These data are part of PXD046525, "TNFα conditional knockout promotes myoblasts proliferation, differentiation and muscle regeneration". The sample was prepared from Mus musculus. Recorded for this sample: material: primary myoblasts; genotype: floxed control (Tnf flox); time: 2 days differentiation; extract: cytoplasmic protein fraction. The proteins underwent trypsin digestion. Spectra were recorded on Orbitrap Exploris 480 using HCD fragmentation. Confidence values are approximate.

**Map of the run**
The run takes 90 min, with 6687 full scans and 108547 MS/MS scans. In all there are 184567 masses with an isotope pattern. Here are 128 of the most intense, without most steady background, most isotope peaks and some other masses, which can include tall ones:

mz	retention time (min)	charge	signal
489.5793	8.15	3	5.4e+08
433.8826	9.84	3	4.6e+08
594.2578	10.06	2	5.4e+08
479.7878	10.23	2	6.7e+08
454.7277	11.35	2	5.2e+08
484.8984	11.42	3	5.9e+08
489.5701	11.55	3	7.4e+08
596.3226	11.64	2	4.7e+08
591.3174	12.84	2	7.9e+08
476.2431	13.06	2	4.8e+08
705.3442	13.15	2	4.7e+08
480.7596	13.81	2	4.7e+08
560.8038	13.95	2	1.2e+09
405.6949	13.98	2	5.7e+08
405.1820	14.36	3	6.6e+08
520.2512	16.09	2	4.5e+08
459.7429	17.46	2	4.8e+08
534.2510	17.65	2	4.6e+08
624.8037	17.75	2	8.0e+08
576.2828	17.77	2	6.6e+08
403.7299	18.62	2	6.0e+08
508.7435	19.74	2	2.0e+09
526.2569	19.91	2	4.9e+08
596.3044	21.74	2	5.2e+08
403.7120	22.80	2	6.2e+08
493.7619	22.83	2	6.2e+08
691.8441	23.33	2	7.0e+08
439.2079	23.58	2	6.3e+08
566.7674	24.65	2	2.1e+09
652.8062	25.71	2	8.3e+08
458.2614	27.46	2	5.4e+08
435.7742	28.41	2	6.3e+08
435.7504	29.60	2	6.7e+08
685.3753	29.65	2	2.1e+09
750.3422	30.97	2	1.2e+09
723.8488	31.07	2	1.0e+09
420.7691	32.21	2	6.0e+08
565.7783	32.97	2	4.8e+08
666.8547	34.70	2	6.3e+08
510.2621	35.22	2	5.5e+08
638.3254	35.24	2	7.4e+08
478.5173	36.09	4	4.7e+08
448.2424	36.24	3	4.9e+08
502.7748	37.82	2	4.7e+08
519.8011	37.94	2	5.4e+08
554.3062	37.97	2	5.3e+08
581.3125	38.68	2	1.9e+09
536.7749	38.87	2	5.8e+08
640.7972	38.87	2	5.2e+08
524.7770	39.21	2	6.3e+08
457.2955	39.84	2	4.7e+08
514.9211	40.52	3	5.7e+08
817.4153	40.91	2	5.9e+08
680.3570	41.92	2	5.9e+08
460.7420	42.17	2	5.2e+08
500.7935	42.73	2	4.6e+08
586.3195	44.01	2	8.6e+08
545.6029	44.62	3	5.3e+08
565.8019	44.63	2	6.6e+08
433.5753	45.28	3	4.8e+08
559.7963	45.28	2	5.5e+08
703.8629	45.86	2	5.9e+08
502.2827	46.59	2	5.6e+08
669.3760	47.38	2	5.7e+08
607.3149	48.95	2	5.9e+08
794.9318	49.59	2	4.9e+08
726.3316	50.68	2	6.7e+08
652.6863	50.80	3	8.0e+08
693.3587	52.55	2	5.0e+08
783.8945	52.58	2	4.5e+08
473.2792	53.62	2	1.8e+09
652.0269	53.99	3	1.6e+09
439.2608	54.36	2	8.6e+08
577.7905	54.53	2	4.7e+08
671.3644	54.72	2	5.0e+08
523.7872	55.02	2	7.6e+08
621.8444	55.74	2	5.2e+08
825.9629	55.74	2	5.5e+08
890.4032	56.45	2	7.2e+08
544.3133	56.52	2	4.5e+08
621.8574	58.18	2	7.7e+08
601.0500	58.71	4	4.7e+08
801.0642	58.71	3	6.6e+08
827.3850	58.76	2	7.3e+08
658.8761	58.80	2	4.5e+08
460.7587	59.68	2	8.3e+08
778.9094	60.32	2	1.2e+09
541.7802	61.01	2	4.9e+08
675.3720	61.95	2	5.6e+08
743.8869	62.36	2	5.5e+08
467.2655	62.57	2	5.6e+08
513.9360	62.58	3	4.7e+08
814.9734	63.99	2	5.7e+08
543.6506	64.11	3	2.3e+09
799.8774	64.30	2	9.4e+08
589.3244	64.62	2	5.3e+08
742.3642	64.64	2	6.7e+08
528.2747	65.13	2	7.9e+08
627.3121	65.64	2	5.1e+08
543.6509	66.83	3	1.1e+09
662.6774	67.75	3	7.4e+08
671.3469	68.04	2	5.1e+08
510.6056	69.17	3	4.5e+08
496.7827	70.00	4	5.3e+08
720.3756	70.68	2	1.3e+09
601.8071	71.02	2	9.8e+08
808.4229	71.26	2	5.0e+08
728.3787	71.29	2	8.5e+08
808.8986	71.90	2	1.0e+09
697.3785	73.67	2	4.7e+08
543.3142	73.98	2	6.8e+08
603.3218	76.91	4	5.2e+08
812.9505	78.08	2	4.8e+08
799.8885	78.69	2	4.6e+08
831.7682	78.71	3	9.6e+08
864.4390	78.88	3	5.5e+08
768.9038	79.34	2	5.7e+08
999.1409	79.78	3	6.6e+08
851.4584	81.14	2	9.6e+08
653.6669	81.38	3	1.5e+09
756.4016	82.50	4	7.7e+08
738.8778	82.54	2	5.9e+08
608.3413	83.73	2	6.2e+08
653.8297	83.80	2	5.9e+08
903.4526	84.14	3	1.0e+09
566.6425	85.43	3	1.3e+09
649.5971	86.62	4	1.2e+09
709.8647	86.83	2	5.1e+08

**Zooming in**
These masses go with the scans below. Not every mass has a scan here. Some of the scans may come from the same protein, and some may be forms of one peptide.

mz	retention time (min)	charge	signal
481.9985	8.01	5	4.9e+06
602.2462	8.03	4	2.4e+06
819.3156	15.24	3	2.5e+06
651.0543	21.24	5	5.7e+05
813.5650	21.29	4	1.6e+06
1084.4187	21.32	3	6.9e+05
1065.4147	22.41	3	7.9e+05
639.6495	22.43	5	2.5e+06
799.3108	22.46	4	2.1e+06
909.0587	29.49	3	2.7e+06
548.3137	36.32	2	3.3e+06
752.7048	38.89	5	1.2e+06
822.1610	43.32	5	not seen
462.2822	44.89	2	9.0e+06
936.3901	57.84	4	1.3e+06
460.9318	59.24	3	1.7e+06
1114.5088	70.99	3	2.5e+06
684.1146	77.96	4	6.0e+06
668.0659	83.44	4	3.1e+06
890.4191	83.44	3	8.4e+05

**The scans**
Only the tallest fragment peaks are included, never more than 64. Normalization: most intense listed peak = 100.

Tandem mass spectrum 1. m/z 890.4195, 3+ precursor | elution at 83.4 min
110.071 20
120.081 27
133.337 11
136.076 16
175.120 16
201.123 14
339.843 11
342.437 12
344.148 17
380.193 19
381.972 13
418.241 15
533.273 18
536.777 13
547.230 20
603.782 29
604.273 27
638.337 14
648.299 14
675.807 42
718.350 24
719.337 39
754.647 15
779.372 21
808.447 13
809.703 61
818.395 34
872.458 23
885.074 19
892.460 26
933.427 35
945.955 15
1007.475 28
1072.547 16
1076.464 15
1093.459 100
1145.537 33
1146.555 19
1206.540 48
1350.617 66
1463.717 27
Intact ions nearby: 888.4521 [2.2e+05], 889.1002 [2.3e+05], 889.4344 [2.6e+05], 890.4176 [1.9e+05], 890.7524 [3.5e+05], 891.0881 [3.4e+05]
Peak assignments: 175.120 y1, 418.241 y3, 533.273 y4, 648.299 y5, 719.337 y6, 818.395 y7, 933.427 y8, 1093.459 y9, 547.230 y9^2, 1206.540 y10, 603.782 y10^2, 945.955 y16^2, 1145.537 y21^2, 380.193 b3, 779.372 b8, 892.460 b9, 1007.475 b10, 1350.617 b13, 675.807 b13^2, 1463.717 b14, 344.148 int(DLD), 110.071 imm H
Proposed peptides:
* LEHGDGGILDLDDILC[Carbamidomethyl]DVADDKDR [high, 99%]

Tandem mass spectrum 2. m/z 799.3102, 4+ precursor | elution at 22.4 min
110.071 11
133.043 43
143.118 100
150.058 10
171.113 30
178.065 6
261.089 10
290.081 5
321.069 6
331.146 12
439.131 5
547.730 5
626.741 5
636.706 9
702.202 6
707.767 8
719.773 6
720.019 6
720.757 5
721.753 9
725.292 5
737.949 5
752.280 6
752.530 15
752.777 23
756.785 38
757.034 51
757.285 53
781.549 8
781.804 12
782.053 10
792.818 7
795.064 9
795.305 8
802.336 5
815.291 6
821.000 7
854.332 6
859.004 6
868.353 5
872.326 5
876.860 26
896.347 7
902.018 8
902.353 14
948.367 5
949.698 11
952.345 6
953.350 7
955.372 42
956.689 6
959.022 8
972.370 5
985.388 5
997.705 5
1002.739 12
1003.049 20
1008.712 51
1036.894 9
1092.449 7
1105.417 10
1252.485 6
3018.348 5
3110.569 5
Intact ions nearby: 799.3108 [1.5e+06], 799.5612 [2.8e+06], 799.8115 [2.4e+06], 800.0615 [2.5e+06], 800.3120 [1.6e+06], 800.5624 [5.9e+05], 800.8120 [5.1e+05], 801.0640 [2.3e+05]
Peak assignments: 150.058 y1, 439.131 y3, 725.292 y6, 854.332 y7, 955.372 y8, 1092.449 y9, 1252.485 y10, 626.741 y10^2, 792.818 y13^2, 876.860 y15^2, 1036.894 y17^2, 1105.417 y18^2, 859.004 y21^3, 902.018 y22^3, 1008.712 y24^3, 756.785 y24^4, 781.549 y25^4, 171.113 b2, 331.146 b3, 985.388 b8, 721.753 b11^2, 261.089 y2-18, 868.353 y15-17^2, 948.367 y16-17^2, 143.118 a2, 795.064 p-17^4, 290.081 int(C[Carbamidomethyl]E), 321.069 int(C[Carbamidomethyl]C[Carbamidomethyl]), 110.071 imm H, 133.043 imm C(cam), 757.034 y24^4 iso1, 757.285 y24^4 iso2, 781.804 y25^4 iso1, 782.053 y25^4 iso2, 902.353 y22^3 iso1
Proposed peptides:
* AVC[Carbamidomethyl]C[Carbamidomethyl]EDHIHC[Carbamidomethyl]C[Carbamidomethyl]PAGFQC[Carbamidomethyl]HTEKGTC[Carbamidomethyl]EM [high, 99%]

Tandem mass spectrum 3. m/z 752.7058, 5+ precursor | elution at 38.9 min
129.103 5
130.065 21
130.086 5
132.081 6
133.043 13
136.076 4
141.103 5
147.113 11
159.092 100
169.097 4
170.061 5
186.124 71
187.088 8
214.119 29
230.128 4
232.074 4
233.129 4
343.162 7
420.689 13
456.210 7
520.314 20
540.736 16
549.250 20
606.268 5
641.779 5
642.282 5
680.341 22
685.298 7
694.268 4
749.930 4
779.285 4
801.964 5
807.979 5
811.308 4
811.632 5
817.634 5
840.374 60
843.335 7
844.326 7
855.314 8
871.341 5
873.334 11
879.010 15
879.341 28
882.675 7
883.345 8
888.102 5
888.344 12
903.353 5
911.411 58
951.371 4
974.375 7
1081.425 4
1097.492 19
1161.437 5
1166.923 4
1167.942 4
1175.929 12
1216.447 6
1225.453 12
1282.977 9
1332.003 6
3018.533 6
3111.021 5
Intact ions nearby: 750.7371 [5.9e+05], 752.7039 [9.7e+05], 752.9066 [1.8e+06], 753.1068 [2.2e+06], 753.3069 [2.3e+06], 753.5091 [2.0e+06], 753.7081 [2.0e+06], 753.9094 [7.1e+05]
Peak assignments: 147.113 y1, 520.314 y4, 680.341 y5, 840.374 y6, 420.689 y6^2, 911.411 y7, 456.210 y7^2, 1097.492 y8, 549.250 y8^2, 214.119 b2, 343.162 b3, 883.345 b8, 855.314 b22^3, 1332.003 b23^2, 888.344 b23^3, 129.103 y1-18, 130.086 y1-17, 540.736 y8-17^2, 186.124 a2, 232.074 int(AC[Carbamidomethyl]), 133.043 imm C(cam), 136.076 imm Y, 159.092 imm W
Proposed peptides:
* NVEC[Carbamidomethyl]GEGHFC[Carbamidomethyl]HDNQTC[Carbamidomethyl]C[Carbamidomethyl]KDSAGVWAC[Carbamidomethyl]C[Carbamidomethyl]PYLK [fairly high, 90%]

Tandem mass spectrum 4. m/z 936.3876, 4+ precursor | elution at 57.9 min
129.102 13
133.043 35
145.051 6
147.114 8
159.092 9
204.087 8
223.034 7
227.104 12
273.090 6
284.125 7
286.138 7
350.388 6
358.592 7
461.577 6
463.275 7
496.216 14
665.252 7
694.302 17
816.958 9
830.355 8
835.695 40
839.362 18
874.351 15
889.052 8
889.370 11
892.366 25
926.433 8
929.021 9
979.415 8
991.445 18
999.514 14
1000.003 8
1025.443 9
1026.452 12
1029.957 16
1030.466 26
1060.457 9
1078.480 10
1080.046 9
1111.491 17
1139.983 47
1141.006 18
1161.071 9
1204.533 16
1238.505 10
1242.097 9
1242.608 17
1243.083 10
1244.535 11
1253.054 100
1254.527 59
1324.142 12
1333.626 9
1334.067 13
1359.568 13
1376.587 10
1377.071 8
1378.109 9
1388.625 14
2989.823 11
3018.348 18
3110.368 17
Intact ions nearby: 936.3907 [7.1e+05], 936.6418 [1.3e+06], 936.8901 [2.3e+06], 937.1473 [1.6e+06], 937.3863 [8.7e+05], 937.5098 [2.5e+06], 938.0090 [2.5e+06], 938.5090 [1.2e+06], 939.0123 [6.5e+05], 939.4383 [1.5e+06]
Peak assignments: 147.114 y1, 839.362 y7, 1025.443 y8, 1254.527 y11, 979.415 y16^2, 1029.957 y17^2, 1111.491 y18^2, 1139.983 y19^2, 1204.533 y20^2, 1253.054 y21^2, 835.695 y21^3, 889.052 y22^3, 1376.587 y23^2, 892.366 b7, 991.445 b8, 496.216 b8^2, 1078.480 b9, 1238.505 b10, 830.355 b20^3, 1359.568 b23^2, 129.102 y1-18, 1244.535 y21-17^2, 874.351 b7-18, 1060.457 b9-18, 227.104 int(PE), 284.125 int(PEG), 133.043 imm C(cam), 159.092 imm W, 1030.466 y17^2 iso1
Proposed peptides:
* EVKC[Carbamidomethyl]DMEVSC[Carbamidomethyl]PEGYTC[Carbamidomethyl]C[Carbamidomethyl]RLNTGAWGC[Carbamidomethyl]C[Carbamidomethyl]PFAK [fairly high, 90%]

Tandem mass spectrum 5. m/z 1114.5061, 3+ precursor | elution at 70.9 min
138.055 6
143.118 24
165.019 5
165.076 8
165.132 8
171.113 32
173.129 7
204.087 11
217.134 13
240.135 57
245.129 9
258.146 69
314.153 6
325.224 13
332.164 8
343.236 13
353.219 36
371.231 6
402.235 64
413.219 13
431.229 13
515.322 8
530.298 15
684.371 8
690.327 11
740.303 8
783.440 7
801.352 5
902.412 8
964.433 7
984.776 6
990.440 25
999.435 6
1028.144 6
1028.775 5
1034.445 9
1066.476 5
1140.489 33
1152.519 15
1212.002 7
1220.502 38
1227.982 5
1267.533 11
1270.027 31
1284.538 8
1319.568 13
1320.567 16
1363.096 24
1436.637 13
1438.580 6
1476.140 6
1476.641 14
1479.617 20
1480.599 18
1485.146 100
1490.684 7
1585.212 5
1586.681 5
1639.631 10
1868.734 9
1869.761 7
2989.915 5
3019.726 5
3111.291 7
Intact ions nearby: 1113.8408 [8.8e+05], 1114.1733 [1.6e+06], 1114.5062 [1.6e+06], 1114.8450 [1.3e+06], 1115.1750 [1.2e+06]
Peak assignments: 402.235 y4, 515.322 y5, 964.433 y8, 1152.519 y10, 1267.533 y11, 1479.617 y13, 740.303 y13^2, 1639.631 y14, 1868.734 y16, 1034.445 y18^2, 1140.489 y20^2, 1220.502 y21^2, 1270.027 y22^2, 1319.568 y23^2, 1363.096 y24^2, 1436.637 y25^2, 1485.146 y26^2, 1585.212 y28^2, 171.113 b2, 258.146 b3, 371.231 b4, 1212.002 y21-17^2, 1476.140 y26-18^2, 1476.641 y26-17^2, 240.135 b3-18, 353.219 b4-18, 684.371 b7-18, 783.440 b8-18, 143.118 a2, 343.236 a4, 217.134 int(PF-28), 245.129 int(PF), 314.153 int(PFS-18), 332.164 int(PFS), 431.229 int(PFSV), 530.298 int(PFSVV), 690.327 int(PFSVVC[Carbamidomethyl])
Proposed peptides:
* AVSLPFSVVC[Carbamidomethyl]PDAKTQC[Carbamidomethyl]PDDSTC[Carbamidomethyl]C[Carbamidomethyl]ELPTGK as its M+2 isotope [high, 99%]

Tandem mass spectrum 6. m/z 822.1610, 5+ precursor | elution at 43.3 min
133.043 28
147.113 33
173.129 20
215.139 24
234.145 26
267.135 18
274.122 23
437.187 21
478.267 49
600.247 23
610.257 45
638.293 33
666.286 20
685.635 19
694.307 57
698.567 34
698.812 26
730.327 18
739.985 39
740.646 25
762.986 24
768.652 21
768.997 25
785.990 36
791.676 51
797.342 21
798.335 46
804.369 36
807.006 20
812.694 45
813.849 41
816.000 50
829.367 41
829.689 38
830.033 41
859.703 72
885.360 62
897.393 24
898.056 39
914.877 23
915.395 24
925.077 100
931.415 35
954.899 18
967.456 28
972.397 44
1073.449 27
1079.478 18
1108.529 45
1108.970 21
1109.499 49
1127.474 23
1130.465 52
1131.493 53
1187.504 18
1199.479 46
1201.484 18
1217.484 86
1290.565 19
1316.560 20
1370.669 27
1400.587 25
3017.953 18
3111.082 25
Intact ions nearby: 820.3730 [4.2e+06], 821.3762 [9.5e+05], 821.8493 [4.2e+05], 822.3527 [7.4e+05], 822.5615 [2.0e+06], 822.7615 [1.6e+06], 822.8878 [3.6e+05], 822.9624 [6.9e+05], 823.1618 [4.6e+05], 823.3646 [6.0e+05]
Peak assignments: 147.113 y1, 234.145 y2, 478.267 y4, 638.293 y5, 798.335 y6, 885.360 y7, 972.397 y8, 1073.449 y9, 1130.465 y10, 1217.484 y11, 1316.560 y12, 215.139 b2, 914.877 b16^2, 610.257 b16^3, 666.286 b18^3, 1108.970 b20^2, 768.652 b21^3, 859.703 b23^3, 897.393 b24^3, 1199.479 y11-18, 600.247 y11-18^2, 1400.587 y13-17, 1131.493 y21-17^2, 954.899 b17-17^2, 274.122 int(C[Carbamidomethyl]L), 133.043 imm C(cam)
Proposed peptides:
* ITSHHLDGSC[Carbamidomethyl]QTHGHC[Carbamidomethyl]PAGYSC[Carbamidomethyl]LLTVSGTSSC[Carbamidomethyl]C[Carbamidomethyl]PFSK [high, 99%]

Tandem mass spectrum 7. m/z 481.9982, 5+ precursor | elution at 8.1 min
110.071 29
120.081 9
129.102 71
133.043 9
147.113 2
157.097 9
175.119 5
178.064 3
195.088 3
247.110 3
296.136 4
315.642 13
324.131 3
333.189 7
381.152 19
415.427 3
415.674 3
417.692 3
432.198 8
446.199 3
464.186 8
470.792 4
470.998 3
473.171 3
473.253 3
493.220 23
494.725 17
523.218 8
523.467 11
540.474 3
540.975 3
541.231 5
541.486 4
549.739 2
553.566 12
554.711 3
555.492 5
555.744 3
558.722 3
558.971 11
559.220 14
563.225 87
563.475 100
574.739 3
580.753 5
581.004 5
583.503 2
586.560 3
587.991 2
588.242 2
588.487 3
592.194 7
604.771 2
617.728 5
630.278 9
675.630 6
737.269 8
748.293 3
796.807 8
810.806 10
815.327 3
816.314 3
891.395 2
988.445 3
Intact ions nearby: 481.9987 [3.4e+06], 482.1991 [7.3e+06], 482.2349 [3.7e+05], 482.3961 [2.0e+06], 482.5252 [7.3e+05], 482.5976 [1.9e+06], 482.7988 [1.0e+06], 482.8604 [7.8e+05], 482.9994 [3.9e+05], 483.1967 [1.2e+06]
Peak assignments: 175.119 y1, 333.189 y3, 493.220 y4, 247.110 y4^2, 630.278 y5, 315.642 y5^2, 417.692 y7^2, 891.395 y8, 446.199 y8^2, 988.445 y9, 494.725 y9^2, 574.739 y10^2, 553.566 y14^3, 157.097 b2, 748.293 b6, 549.739 b9^2, 815.327 b14^2, 541.231 b9-17^2, 129.102 a2, 592.194 int(C[Carbamidomethyl]C[Carbamidomethyl]RD), 110.071 imm H, 120.081 imm F, 133.043 imm C(cam)
Proposed peptides:
* GVC[Carbamidomethyl]C[Carbamidomethyl]RDGRHC[Carbamidomethyl]C[Carbamidomethyl]PGGFHC[Carbamidomethyl]SAR [high, 99%]

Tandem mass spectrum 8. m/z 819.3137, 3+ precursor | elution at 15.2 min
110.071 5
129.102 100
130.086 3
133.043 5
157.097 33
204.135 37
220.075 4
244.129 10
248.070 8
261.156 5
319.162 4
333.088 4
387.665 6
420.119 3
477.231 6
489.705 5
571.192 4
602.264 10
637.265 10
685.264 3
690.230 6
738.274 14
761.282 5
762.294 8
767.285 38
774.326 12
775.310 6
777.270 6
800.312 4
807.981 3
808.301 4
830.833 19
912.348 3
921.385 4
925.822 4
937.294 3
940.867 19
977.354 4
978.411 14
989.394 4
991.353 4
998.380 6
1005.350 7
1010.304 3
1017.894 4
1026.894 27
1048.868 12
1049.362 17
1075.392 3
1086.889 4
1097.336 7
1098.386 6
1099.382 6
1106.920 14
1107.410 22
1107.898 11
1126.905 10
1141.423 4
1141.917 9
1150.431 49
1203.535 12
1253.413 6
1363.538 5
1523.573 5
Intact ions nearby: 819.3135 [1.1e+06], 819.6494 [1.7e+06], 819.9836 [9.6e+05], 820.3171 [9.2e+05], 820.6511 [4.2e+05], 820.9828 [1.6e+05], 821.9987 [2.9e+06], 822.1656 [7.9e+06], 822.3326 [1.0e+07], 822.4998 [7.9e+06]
Peak assignments: 204.135 y2, 319.162 y3, 477.231 y5, 637.265 y6, 774.326 y7, 387.665 y7^2, 921.385 y8, 978.411 y9, 489.705 y9^2, 1203.535 y11, 602.264 y11^2, 1363.538 y12, 1523.573 y13, 762.294 y13^2, 830.833 y14^2, 912.348 y15^2, 940.867 y16^2, 998.380 y17^2, 1026.894 y18^2, 1106.920 y19^2, 738.274 y19^3, 1150.431 y20^2, 767.285 y20^3, 800.312 y21^3, 157.097 b2, 244.129 b3, 1253.413 b11, 1126.905 b20^2, 130.086 y1-17, 989.394 y17-18^2, 1017.894 y18-18^2, 1098.386 y19-17^2, 1141.423 y20-18^2, 1141.917 y20-17^2, 1075.392 b10-18, 129.102 a2, 220.075 int(SC[Carbamidomethyl]-28), 248.070 int(SC[Carbamidomethyl]), 333.088 int(C[Carbamidomethyl]GD), 420.119 int(SC[Carbamidomethyl]GD), 110.071 imm H, 133.043 imm C(cam)
Proposed peptides:
* GVSC[Carbamidomethyl]GDGYHC[Carbamidomethyl]C[Carbamidomethyl]PQGFHC[Carbamidomethyl]SADGK [high, 99%]

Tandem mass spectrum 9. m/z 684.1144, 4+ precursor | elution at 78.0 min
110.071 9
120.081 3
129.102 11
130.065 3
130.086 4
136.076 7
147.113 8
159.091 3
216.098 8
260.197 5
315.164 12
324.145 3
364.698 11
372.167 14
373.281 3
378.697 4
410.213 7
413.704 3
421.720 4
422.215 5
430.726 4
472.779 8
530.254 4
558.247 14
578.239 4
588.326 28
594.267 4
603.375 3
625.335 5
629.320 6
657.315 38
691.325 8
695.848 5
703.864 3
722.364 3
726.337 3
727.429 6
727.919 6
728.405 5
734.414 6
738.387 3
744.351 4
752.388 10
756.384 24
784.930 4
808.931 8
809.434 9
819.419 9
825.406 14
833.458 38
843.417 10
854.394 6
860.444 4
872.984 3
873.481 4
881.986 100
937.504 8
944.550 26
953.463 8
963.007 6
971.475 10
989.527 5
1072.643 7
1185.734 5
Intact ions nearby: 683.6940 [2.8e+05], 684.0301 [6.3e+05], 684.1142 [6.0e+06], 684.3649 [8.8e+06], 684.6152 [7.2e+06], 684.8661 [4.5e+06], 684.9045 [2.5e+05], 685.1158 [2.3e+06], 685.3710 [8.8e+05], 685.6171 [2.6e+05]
Peak assignments: 147.113 y1, 260.197 y2, 373.281 y3, 603.375 y5, 734.414 y6, 944.550 y8, 472.779 y8^2, 1072.643 y9, 1185.734 y10, 784.930 y13^2, 833.458 y14^2, 881.986 y15^2, 588.326 y15^3, 989.527 y17^2, 372.167 b3, 558.247 b4, 657.315 b5, 756.384 b6, 378.697 b6^2, 843.417 b7, 422.215 b7^2, 971.475 b8, 129.102 y1-18, 130.086 y1-17, 872.984 y15-18^2, 937.504 y16-17^2, 953.463 b8-18, 530.254 a4, 629.320 a5, 216.098 int(SQ), 324.145 int(HW), 578.239 int(PPDMH), 691.325 int(PPDMHL), 722.364 int(PDMHLK), 110.071 imm H, 136.076 imm Y, 159.091 imm W, 873.481 y15-18^2 iso1
Proposed peptides:
* YAHWVVSQPPDMHLKPLMTELLK [high, 99%]

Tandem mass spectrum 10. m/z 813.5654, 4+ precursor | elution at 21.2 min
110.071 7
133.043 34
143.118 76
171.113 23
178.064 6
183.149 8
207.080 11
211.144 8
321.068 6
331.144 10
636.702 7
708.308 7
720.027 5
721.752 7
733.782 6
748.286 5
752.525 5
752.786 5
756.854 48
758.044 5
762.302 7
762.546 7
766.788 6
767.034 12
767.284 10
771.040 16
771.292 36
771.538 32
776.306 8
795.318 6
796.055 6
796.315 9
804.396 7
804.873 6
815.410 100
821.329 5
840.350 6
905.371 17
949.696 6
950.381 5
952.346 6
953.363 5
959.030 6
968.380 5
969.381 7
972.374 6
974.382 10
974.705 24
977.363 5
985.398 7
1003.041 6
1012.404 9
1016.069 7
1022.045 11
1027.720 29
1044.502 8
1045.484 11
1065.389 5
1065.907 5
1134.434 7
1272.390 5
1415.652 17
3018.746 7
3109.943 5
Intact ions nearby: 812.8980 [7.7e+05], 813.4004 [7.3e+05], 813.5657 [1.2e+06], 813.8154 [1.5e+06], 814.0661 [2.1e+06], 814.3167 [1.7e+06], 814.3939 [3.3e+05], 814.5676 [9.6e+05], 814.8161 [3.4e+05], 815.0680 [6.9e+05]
Against scan 2, the neutral mass is about 57.02 Da heavier. Shared peaks include scan 2's b2, b3, b8 and b11^2. Moved by the same mass, divided by the ion's charge: that scan's y1 to 207.080 (y2 here), y8 to 1012.404 (y9 here), y13^2 to 821.329 (y14^2 here), y15^2 to 905.371 (y16^2 here), y17^2 to 1065.389 (y18^2 here).
Peak assignments: 207.080 y2, 1012.404 y9, 821.329 y14^2, 905.371 y16^2, 1065.389 y18^2, 974.382 y24^3, 1027.720 y25^3, 771.040 y25^4, 171.113 b2, 331.144 b3, 985.398 b8, 721.752 b11^2, 143.118 a2, 110.071 imm H, 133.043 imm C(cam), 771.292 y25^4 iso1, 771.538 y25^4 iso2
Proposed peptides:
* AVC[Carbamidomethyl]C[Carbamidomethyl]EDHIHC[Carbamidomethyl]C[Carbamidomethyl]PAGFQC[Carbamidomethyl]HTEKGTC[Carbamidomethyl]EMG [fairly high, 90%]

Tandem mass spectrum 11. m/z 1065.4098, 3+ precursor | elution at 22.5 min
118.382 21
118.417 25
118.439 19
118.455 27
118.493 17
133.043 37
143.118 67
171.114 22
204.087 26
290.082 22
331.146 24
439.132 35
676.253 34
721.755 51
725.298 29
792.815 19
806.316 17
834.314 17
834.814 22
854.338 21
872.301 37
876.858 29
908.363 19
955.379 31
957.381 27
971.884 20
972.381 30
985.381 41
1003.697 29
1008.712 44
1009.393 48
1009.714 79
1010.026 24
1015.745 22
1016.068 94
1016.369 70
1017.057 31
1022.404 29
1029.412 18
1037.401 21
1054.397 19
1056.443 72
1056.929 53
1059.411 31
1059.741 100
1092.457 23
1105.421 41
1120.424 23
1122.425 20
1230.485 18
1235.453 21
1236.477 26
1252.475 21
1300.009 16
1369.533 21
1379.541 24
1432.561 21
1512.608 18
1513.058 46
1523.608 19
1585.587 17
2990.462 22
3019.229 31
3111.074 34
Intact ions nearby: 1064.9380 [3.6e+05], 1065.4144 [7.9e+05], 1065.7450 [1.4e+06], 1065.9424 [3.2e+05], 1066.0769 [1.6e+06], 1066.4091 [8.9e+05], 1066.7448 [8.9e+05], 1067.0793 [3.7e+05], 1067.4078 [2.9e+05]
Same neutral mass as scan 2, in a different charge state and at about the same time. Recurring here: scan 2's y7, y8, y9, y10, y13^2, y15^2, y18^2 and y24^3.
Peak assignments: 439.132 y3, 725.298 y6, 854.338 y7, 955.379 y8, 1092.457 y9, 1252.475 y10, 792.815 y13^2, 876.858 y15^2, 1105.421 y18^2, 1230.485 y20^2, 1432.561 y23^2, 1008.712 y24^3, 171.114 b2, 331.146 b3, 872.301 b7, 985.381 b8, 1122.425 b9, 721.755 b11^2, 834.314 b14^2, 971.884 b16^2, 1120.424 b18^2, 1235.453 b20^2, 1369.533 b23-18^2, 143.118 a2, 1059.411 p-18^3, 1059.741 p-17^3, 133.043 imm C(cam), 834.814 b14^2 iso1, 972.381 b16^2 iso1
Proposed peptides:
* AVC[Carbamidomethyl]C[Carbamidomethyl]EDHIHC[Carbamidomethyl]C[Carbamidomethyl]PAGFQC[Carbamidomethyl]HTEKGTC[Carbamidomethyl]EM [high, 99%]

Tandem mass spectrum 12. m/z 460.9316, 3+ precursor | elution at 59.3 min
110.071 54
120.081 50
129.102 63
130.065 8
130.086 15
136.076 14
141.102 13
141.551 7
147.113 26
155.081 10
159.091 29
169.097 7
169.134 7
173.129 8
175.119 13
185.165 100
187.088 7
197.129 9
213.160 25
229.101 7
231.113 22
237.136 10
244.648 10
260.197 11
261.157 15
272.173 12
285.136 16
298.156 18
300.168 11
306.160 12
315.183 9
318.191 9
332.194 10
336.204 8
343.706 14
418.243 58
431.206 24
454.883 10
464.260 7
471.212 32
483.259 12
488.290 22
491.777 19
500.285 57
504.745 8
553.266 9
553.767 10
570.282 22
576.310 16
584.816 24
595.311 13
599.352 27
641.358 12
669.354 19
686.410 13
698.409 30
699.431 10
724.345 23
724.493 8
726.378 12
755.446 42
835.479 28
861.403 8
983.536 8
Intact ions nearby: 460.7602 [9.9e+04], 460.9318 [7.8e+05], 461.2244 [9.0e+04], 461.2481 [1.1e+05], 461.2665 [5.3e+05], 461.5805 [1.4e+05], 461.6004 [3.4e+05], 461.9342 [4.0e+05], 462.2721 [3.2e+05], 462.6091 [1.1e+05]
Peak assignments: 147.113 y1, 261.157 y2, 332.194 y3, 500.285 y5, 599.352 y6, 835.479 y8, 418.243 y8^2, 491.777 y9^2, 584.816 y10^2, 641.358 y11^2, 213.160 b2, 129.102 y1-18, 130.086 y1-17, 483.259 y5-17, 576.310 y10-17^2, 185.165 a2, 141.102 int(PA-28), 169.097 int(PA), 169.134 int(VP-28), 197.129 int(VP), 237.136 int(HV), 285.136 int(FH), 300.168 int(IW), 336.204 int(HVV), 471.212 int(WFH), 570.282 int(WFHV), 110.071 imm H, 120.081 imm F, 159.091 imm W
Proposed peptides:
* VIWFHVVPAANK [high, 99%]

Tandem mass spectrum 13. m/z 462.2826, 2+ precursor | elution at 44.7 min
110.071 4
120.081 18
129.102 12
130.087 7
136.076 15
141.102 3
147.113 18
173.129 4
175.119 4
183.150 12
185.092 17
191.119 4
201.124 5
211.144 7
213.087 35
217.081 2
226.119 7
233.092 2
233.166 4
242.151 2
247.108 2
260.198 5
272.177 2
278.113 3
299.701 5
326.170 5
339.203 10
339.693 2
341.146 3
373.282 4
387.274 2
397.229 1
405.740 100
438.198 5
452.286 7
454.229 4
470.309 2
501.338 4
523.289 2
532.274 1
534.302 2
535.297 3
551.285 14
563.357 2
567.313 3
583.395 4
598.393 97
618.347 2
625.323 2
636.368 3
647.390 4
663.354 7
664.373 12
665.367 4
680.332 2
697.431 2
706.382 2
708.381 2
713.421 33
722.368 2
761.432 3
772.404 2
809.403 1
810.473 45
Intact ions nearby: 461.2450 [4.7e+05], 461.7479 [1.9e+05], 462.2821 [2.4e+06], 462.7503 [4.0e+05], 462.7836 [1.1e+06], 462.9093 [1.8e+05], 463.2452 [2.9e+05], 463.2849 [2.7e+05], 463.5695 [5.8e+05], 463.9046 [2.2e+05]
Peak assignments: 147.113 y1, 260.198 y2, 373.282 y3, 501.338 y4, 598.393 y5, 299.701 y5^2, 713.421 y6, 810.473 y7, 405.740 y7^2, 211.144 b2, 326.170 b3, 551.285 b5, 664.373 b6, 129.102 y1-18, 130.087 y1-17, 397.229 y7-17^2, 183.150 a2, 523.289 a5, 636.368 a6, 185.092 int(PD-28), 213.087 int(PD), 226.119 int(PQ), 242.151 int(QI), 339.203 int(PQI), 341.146 int(DPQ), 438.198 int(PDPQ), 452.286 int(PQIL), 454.229 int(DPQI)
Proposed peptides:
* LPDPQILK [high, 99%]

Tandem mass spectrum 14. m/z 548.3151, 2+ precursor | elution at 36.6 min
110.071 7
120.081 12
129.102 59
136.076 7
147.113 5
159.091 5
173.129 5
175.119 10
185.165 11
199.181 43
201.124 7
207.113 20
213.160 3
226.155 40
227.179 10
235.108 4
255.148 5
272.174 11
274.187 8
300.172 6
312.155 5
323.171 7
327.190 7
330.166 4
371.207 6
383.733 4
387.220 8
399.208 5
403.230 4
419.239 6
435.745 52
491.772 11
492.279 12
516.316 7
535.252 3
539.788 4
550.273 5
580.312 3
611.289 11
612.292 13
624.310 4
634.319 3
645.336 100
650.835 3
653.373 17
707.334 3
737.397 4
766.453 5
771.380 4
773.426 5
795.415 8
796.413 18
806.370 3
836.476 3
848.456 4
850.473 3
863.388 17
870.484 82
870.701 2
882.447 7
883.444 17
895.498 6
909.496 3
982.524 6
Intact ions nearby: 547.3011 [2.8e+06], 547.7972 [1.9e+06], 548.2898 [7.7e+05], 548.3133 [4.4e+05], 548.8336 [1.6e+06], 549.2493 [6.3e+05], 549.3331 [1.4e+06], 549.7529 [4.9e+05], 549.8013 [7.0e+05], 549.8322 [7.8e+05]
Peak assignments: 175.119 y1, 274.187 y2, 403.230 y3, 516.316 y4, 653.373 y5, 327.190 y5^2, 766.453 y6, 383.733 y6^2, 895.498 y7, 982.524 y8, 491.772 y8^2, 201.124 b2, 330.166 b3, 580.312 b5, 312.155 b3-18, 173.129 a2, 110.071 imm H
Proposed peptides:
* LSELHLEVR [high, 99%]
Probably mixed in: WLAIPDHSR [z=2] - 300.172 b2, 371.207 b3, 399.208 y3, 611.289 y5, 795.415 y7

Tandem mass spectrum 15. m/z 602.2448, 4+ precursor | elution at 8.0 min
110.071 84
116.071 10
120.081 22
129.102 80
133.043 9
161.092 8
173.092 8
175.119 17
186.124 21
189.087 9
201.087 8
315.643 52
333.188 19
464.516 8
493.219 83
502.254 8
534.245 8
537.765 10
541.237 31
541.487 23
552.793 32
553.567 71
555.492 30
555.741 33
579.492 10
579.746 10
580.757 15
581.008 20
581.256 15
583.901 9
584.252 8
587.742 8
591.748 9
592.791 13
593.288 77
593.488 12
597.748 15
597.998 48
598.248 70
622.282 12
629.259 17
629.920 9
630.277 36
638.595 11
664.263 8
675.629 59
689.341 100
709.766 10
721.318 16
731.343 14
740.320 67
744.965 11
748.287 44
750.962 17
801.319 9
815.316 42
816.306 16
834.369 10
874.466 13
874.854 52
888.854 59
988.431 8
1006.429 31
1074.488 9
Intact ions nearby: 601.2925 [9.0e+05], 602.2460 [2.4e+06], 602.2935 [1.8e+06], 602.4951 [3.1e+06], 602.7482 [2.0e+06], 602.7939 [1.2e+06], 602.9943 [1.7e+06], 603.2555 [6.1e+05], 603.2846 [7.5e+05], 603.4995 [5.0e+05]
Same neutral mass as scan 7, at another charge and at about the same time. Shared peaks include that scan's b6, b14^2, y1, y3, y4, y5, y5^2 and y14^3.
Peak assignments: 175.119 y1, 333.188 y3, 493.219 y4, 630.277 y5, 315.643 y5^2, 834.369 y7, 553.567 y14^3, 748.287 b6, 709.766 b11^2, 815.316 b14^2, 888.854 b15^2, 638.595 b16^3, 129.102 a2, 597.748 p-18^4, 110.071 imm H, 120.081 imm F, 133.043 imm C(cam)
Proposed peptides:
* GVC[Carbamidomethyl]C[Carbamidomethyl]RDGRHC[Carbamidomethyl]C[Carbamidomethyl]PGGFHC[Carbamidomethyl]SAR [fairly high, 90%]

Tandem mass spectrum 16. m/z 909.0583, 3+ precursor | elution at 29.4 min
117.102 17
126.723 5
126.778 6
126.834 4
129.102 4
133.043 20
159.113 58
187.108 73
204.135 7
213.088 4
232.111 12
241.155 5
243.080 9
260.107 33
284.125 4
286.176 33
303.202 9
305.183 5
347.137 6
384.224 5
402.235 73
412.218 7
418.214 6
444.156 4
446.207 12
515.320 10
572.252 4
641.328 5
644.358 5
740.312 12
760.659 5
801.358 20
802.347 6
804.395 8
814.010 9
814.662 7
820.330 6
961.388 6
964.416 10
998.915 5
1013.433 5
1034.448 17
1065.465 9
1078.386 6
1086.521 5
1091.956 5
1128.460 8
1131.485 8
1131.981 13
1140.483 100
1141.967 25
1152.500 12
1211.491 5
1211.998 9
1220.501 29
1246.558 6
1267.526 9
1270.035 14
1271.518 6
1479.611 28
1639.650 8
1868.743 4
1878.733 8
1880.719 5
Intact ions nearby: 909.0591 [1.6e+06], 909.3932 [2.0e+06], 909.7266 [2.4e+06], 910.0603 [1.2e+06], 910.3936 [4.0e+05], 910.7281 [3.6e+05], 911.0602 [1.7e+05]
Peak assignments: 204.135 y2, 305.183 y3, 402.235 y4, 515.320 y5, 644.358 y6, 804.395 y7, 964.416 y8, 1065.465 y9, 1152.500 y10, 1267.526 y11, 1479.611 y13, 740.312 y13^2, 1639.650 y14, 820.330 y14^2, 1868.743 y16, 998.915 y17^2, 1034.448 y18^2, 1091.956 y19^2, 1140.483 y20^2, 1220.501 y21^2, 1270.035 y22^2, 187.108 b2, 286.176 b3, 446.207 b4, 1086.521 b10, 1246.558 b11, 961.388 b17^2, 129.102 y1-18, 384.224 y4-18, 1131.485 y20-18^2, 1131.981 y20-17^2, 1211.491 y21-18^2, 1211.998 y21-17^2, 159.113 a2, 418.214 a4, 213.088 int(PD), 232.111 int(VC[Carbamidomethyl]-28), 260.107 int(VC[Carbamidomethyl]), 284.125 int(PDA), 412.218 int(PDAK), 444.156 int(C[Carbamidomethyl]PDA), 641.328 int(PDAKTQ), 133.043 imm C(cam)
Proposed peptides:
* SVVC[Carbamidomethyl]PDAKTQC[Carbamidomethyl]PDDSTC[Carbamidomethyl]C[Carbamidomethyl]ELPTGK [high, 99%]

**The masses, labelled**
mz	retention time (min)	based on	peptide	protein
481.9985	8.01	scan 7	GVC[Carbamidomethyl]C[Carbamidomethyl]RDGRHC[Carbamidomethyl]C[Carbamidomethyl]PGGFHC[Carbamidomethyl]SAR	Grn
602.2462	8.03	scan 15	GVC[Carbamidomethyl]C[Carbamidomethyl]RDGRHC[Carbamidomethyl]C[Carbamidomethyl]PGGFHC[Carbamidomethyl]SAR	Grn
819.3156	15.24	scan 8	GVSC[Carbamidomethyl]GDGYHC[Carbamidomethyl]C[Carbamidomethyl]PQGFHC[Carbamidomethyl]SADGK	Grn
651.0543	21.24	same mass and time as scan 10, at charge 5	AVC[Carbamidomethyl]C[Carbamidomethyl]EDHIHC[Carbamidomethyl]C[Carbamidomethyl]PAGFQC[Carbamidomethyl]HTEKGTC[Carbamidomethyl]EMG	Grn
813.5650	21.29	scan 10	AVC[Carbamidomethyl]C[Carbamidomethyl]EDHIHC[Carbamidomethyl]C[Carbamidomethyl]PAGFQC[Carbamidomethyl]HTEKGTC[Carbamidomethyl]EMG	Grn
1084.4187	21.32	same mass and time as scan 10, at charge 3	AVC[Carbamidomethyl]C[Carbamidomethyl]EDHIHC[Carbamidomethyl]C[Carbamidomethyl]PAGFQC[Carbamidomethyl]HTEKGTC[Carbamidomethyl]EMG	Grn
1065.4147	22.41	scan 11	AVC[Carbamidomethyl]C[Carbamidomethyl]EDHIHC[Carbamidomethyl]C[Carbamidomethyl]PAGFQC[Carbamidomethyl]HTEKGTC[Carbamidomethyl]EM	Grn
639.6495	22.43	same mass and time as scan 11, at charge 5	AVC[Carbamidomethyl]C[Carbamidomethyl]EDHIHC[Carbamidomethyl]C[Carbamidomethyl]PAGFQC[Carbamidomethyl]HTEKGTC[Carbamidomethyl]EM	Grn
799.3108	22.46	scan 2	AVC[Carbamidomethyl]C[Carbamidomethyl]EDHIHC[Carbamidomethyl]C[Carbamidomethyl]PAGFQC[Carbamidomethyl]HTEKGTC[Carbamidomethyl]EM	Grn
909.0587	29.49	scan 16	SVVC[Carbamidomethyl]PDAKTQC[Carbamidomethyl]PDDSTC[Carbamidomethyl]C[Carbamidomethyl]ELPTGK	Grn
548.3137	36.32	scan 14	LSELHLEVR	Pacsin3
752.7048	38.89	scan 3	NVEC[Carbamidomethyl]GEGHFC[Carbamidomethyl]HDNQTC[Carbamidomethyl]C[Carbamidomethyl]KDSAGVWAC[Carbamidomethyl]C[Carbamidomethyl]PYLK	Grn
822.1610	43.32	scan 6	ITSHHLDGSC[Carbamidomethyl]QTHGHC[Carbamidomethyl]PAGYSC[Carbamidomethyl]LLTVSGTSSC[Carbamidomethyl]C[Carbamidomethyl]PFSK	Grn
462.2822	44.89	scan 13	LPDPQILK	Grn
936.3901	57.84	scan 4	EVKC[Carbamidomethyl]DMEVSC[Carbamidomethyl]PEGYTC[Carbamidomethyl]C[Carbamidomethyl]RLNTGAWGC[Carbamidomethyl]C[Carbamidomethyl]PFAK	Grn
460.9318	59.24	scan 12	VIWFHVVPAANK	Pard3
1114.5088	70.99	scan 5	AVSLPFSVVC[Carbamidomethyl]PDAKTQC[Carbamidomethyl]PDDSTC[Carbamidomethyl]C[Carbamidomethyl]ELPTGK as its M+2 isotope	Grn
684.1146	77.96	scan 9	YAHWVVSQPPDMHLKPLMTELLK	Tnpo2
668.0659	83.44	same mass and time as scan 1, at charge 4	LEHGDGGILDLDDILC[Carbamidomethyl]DVADDKDR	Pard3
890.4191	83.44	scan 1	LEHGDGGILDLDDILC[Carbamidomethyl]DVADDKDR	Pard3

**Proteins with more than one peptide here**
- Scans 1 and 12: 2 peptides of Partitioning defective 3 homolog (Pard3, B7ZNY3). These scans cover residues 51-74 and 352-363 of its 1319 residues.
- Scans 2, 3, 4, 5, 6, 7, 8, 10, 11, 13, 15 and 16: 10 peptides of Progranulin (Grn, P28798). These scans cover residues 52-110, 198-227, 279-336, 352-359 and 514-564 of its 589 residues.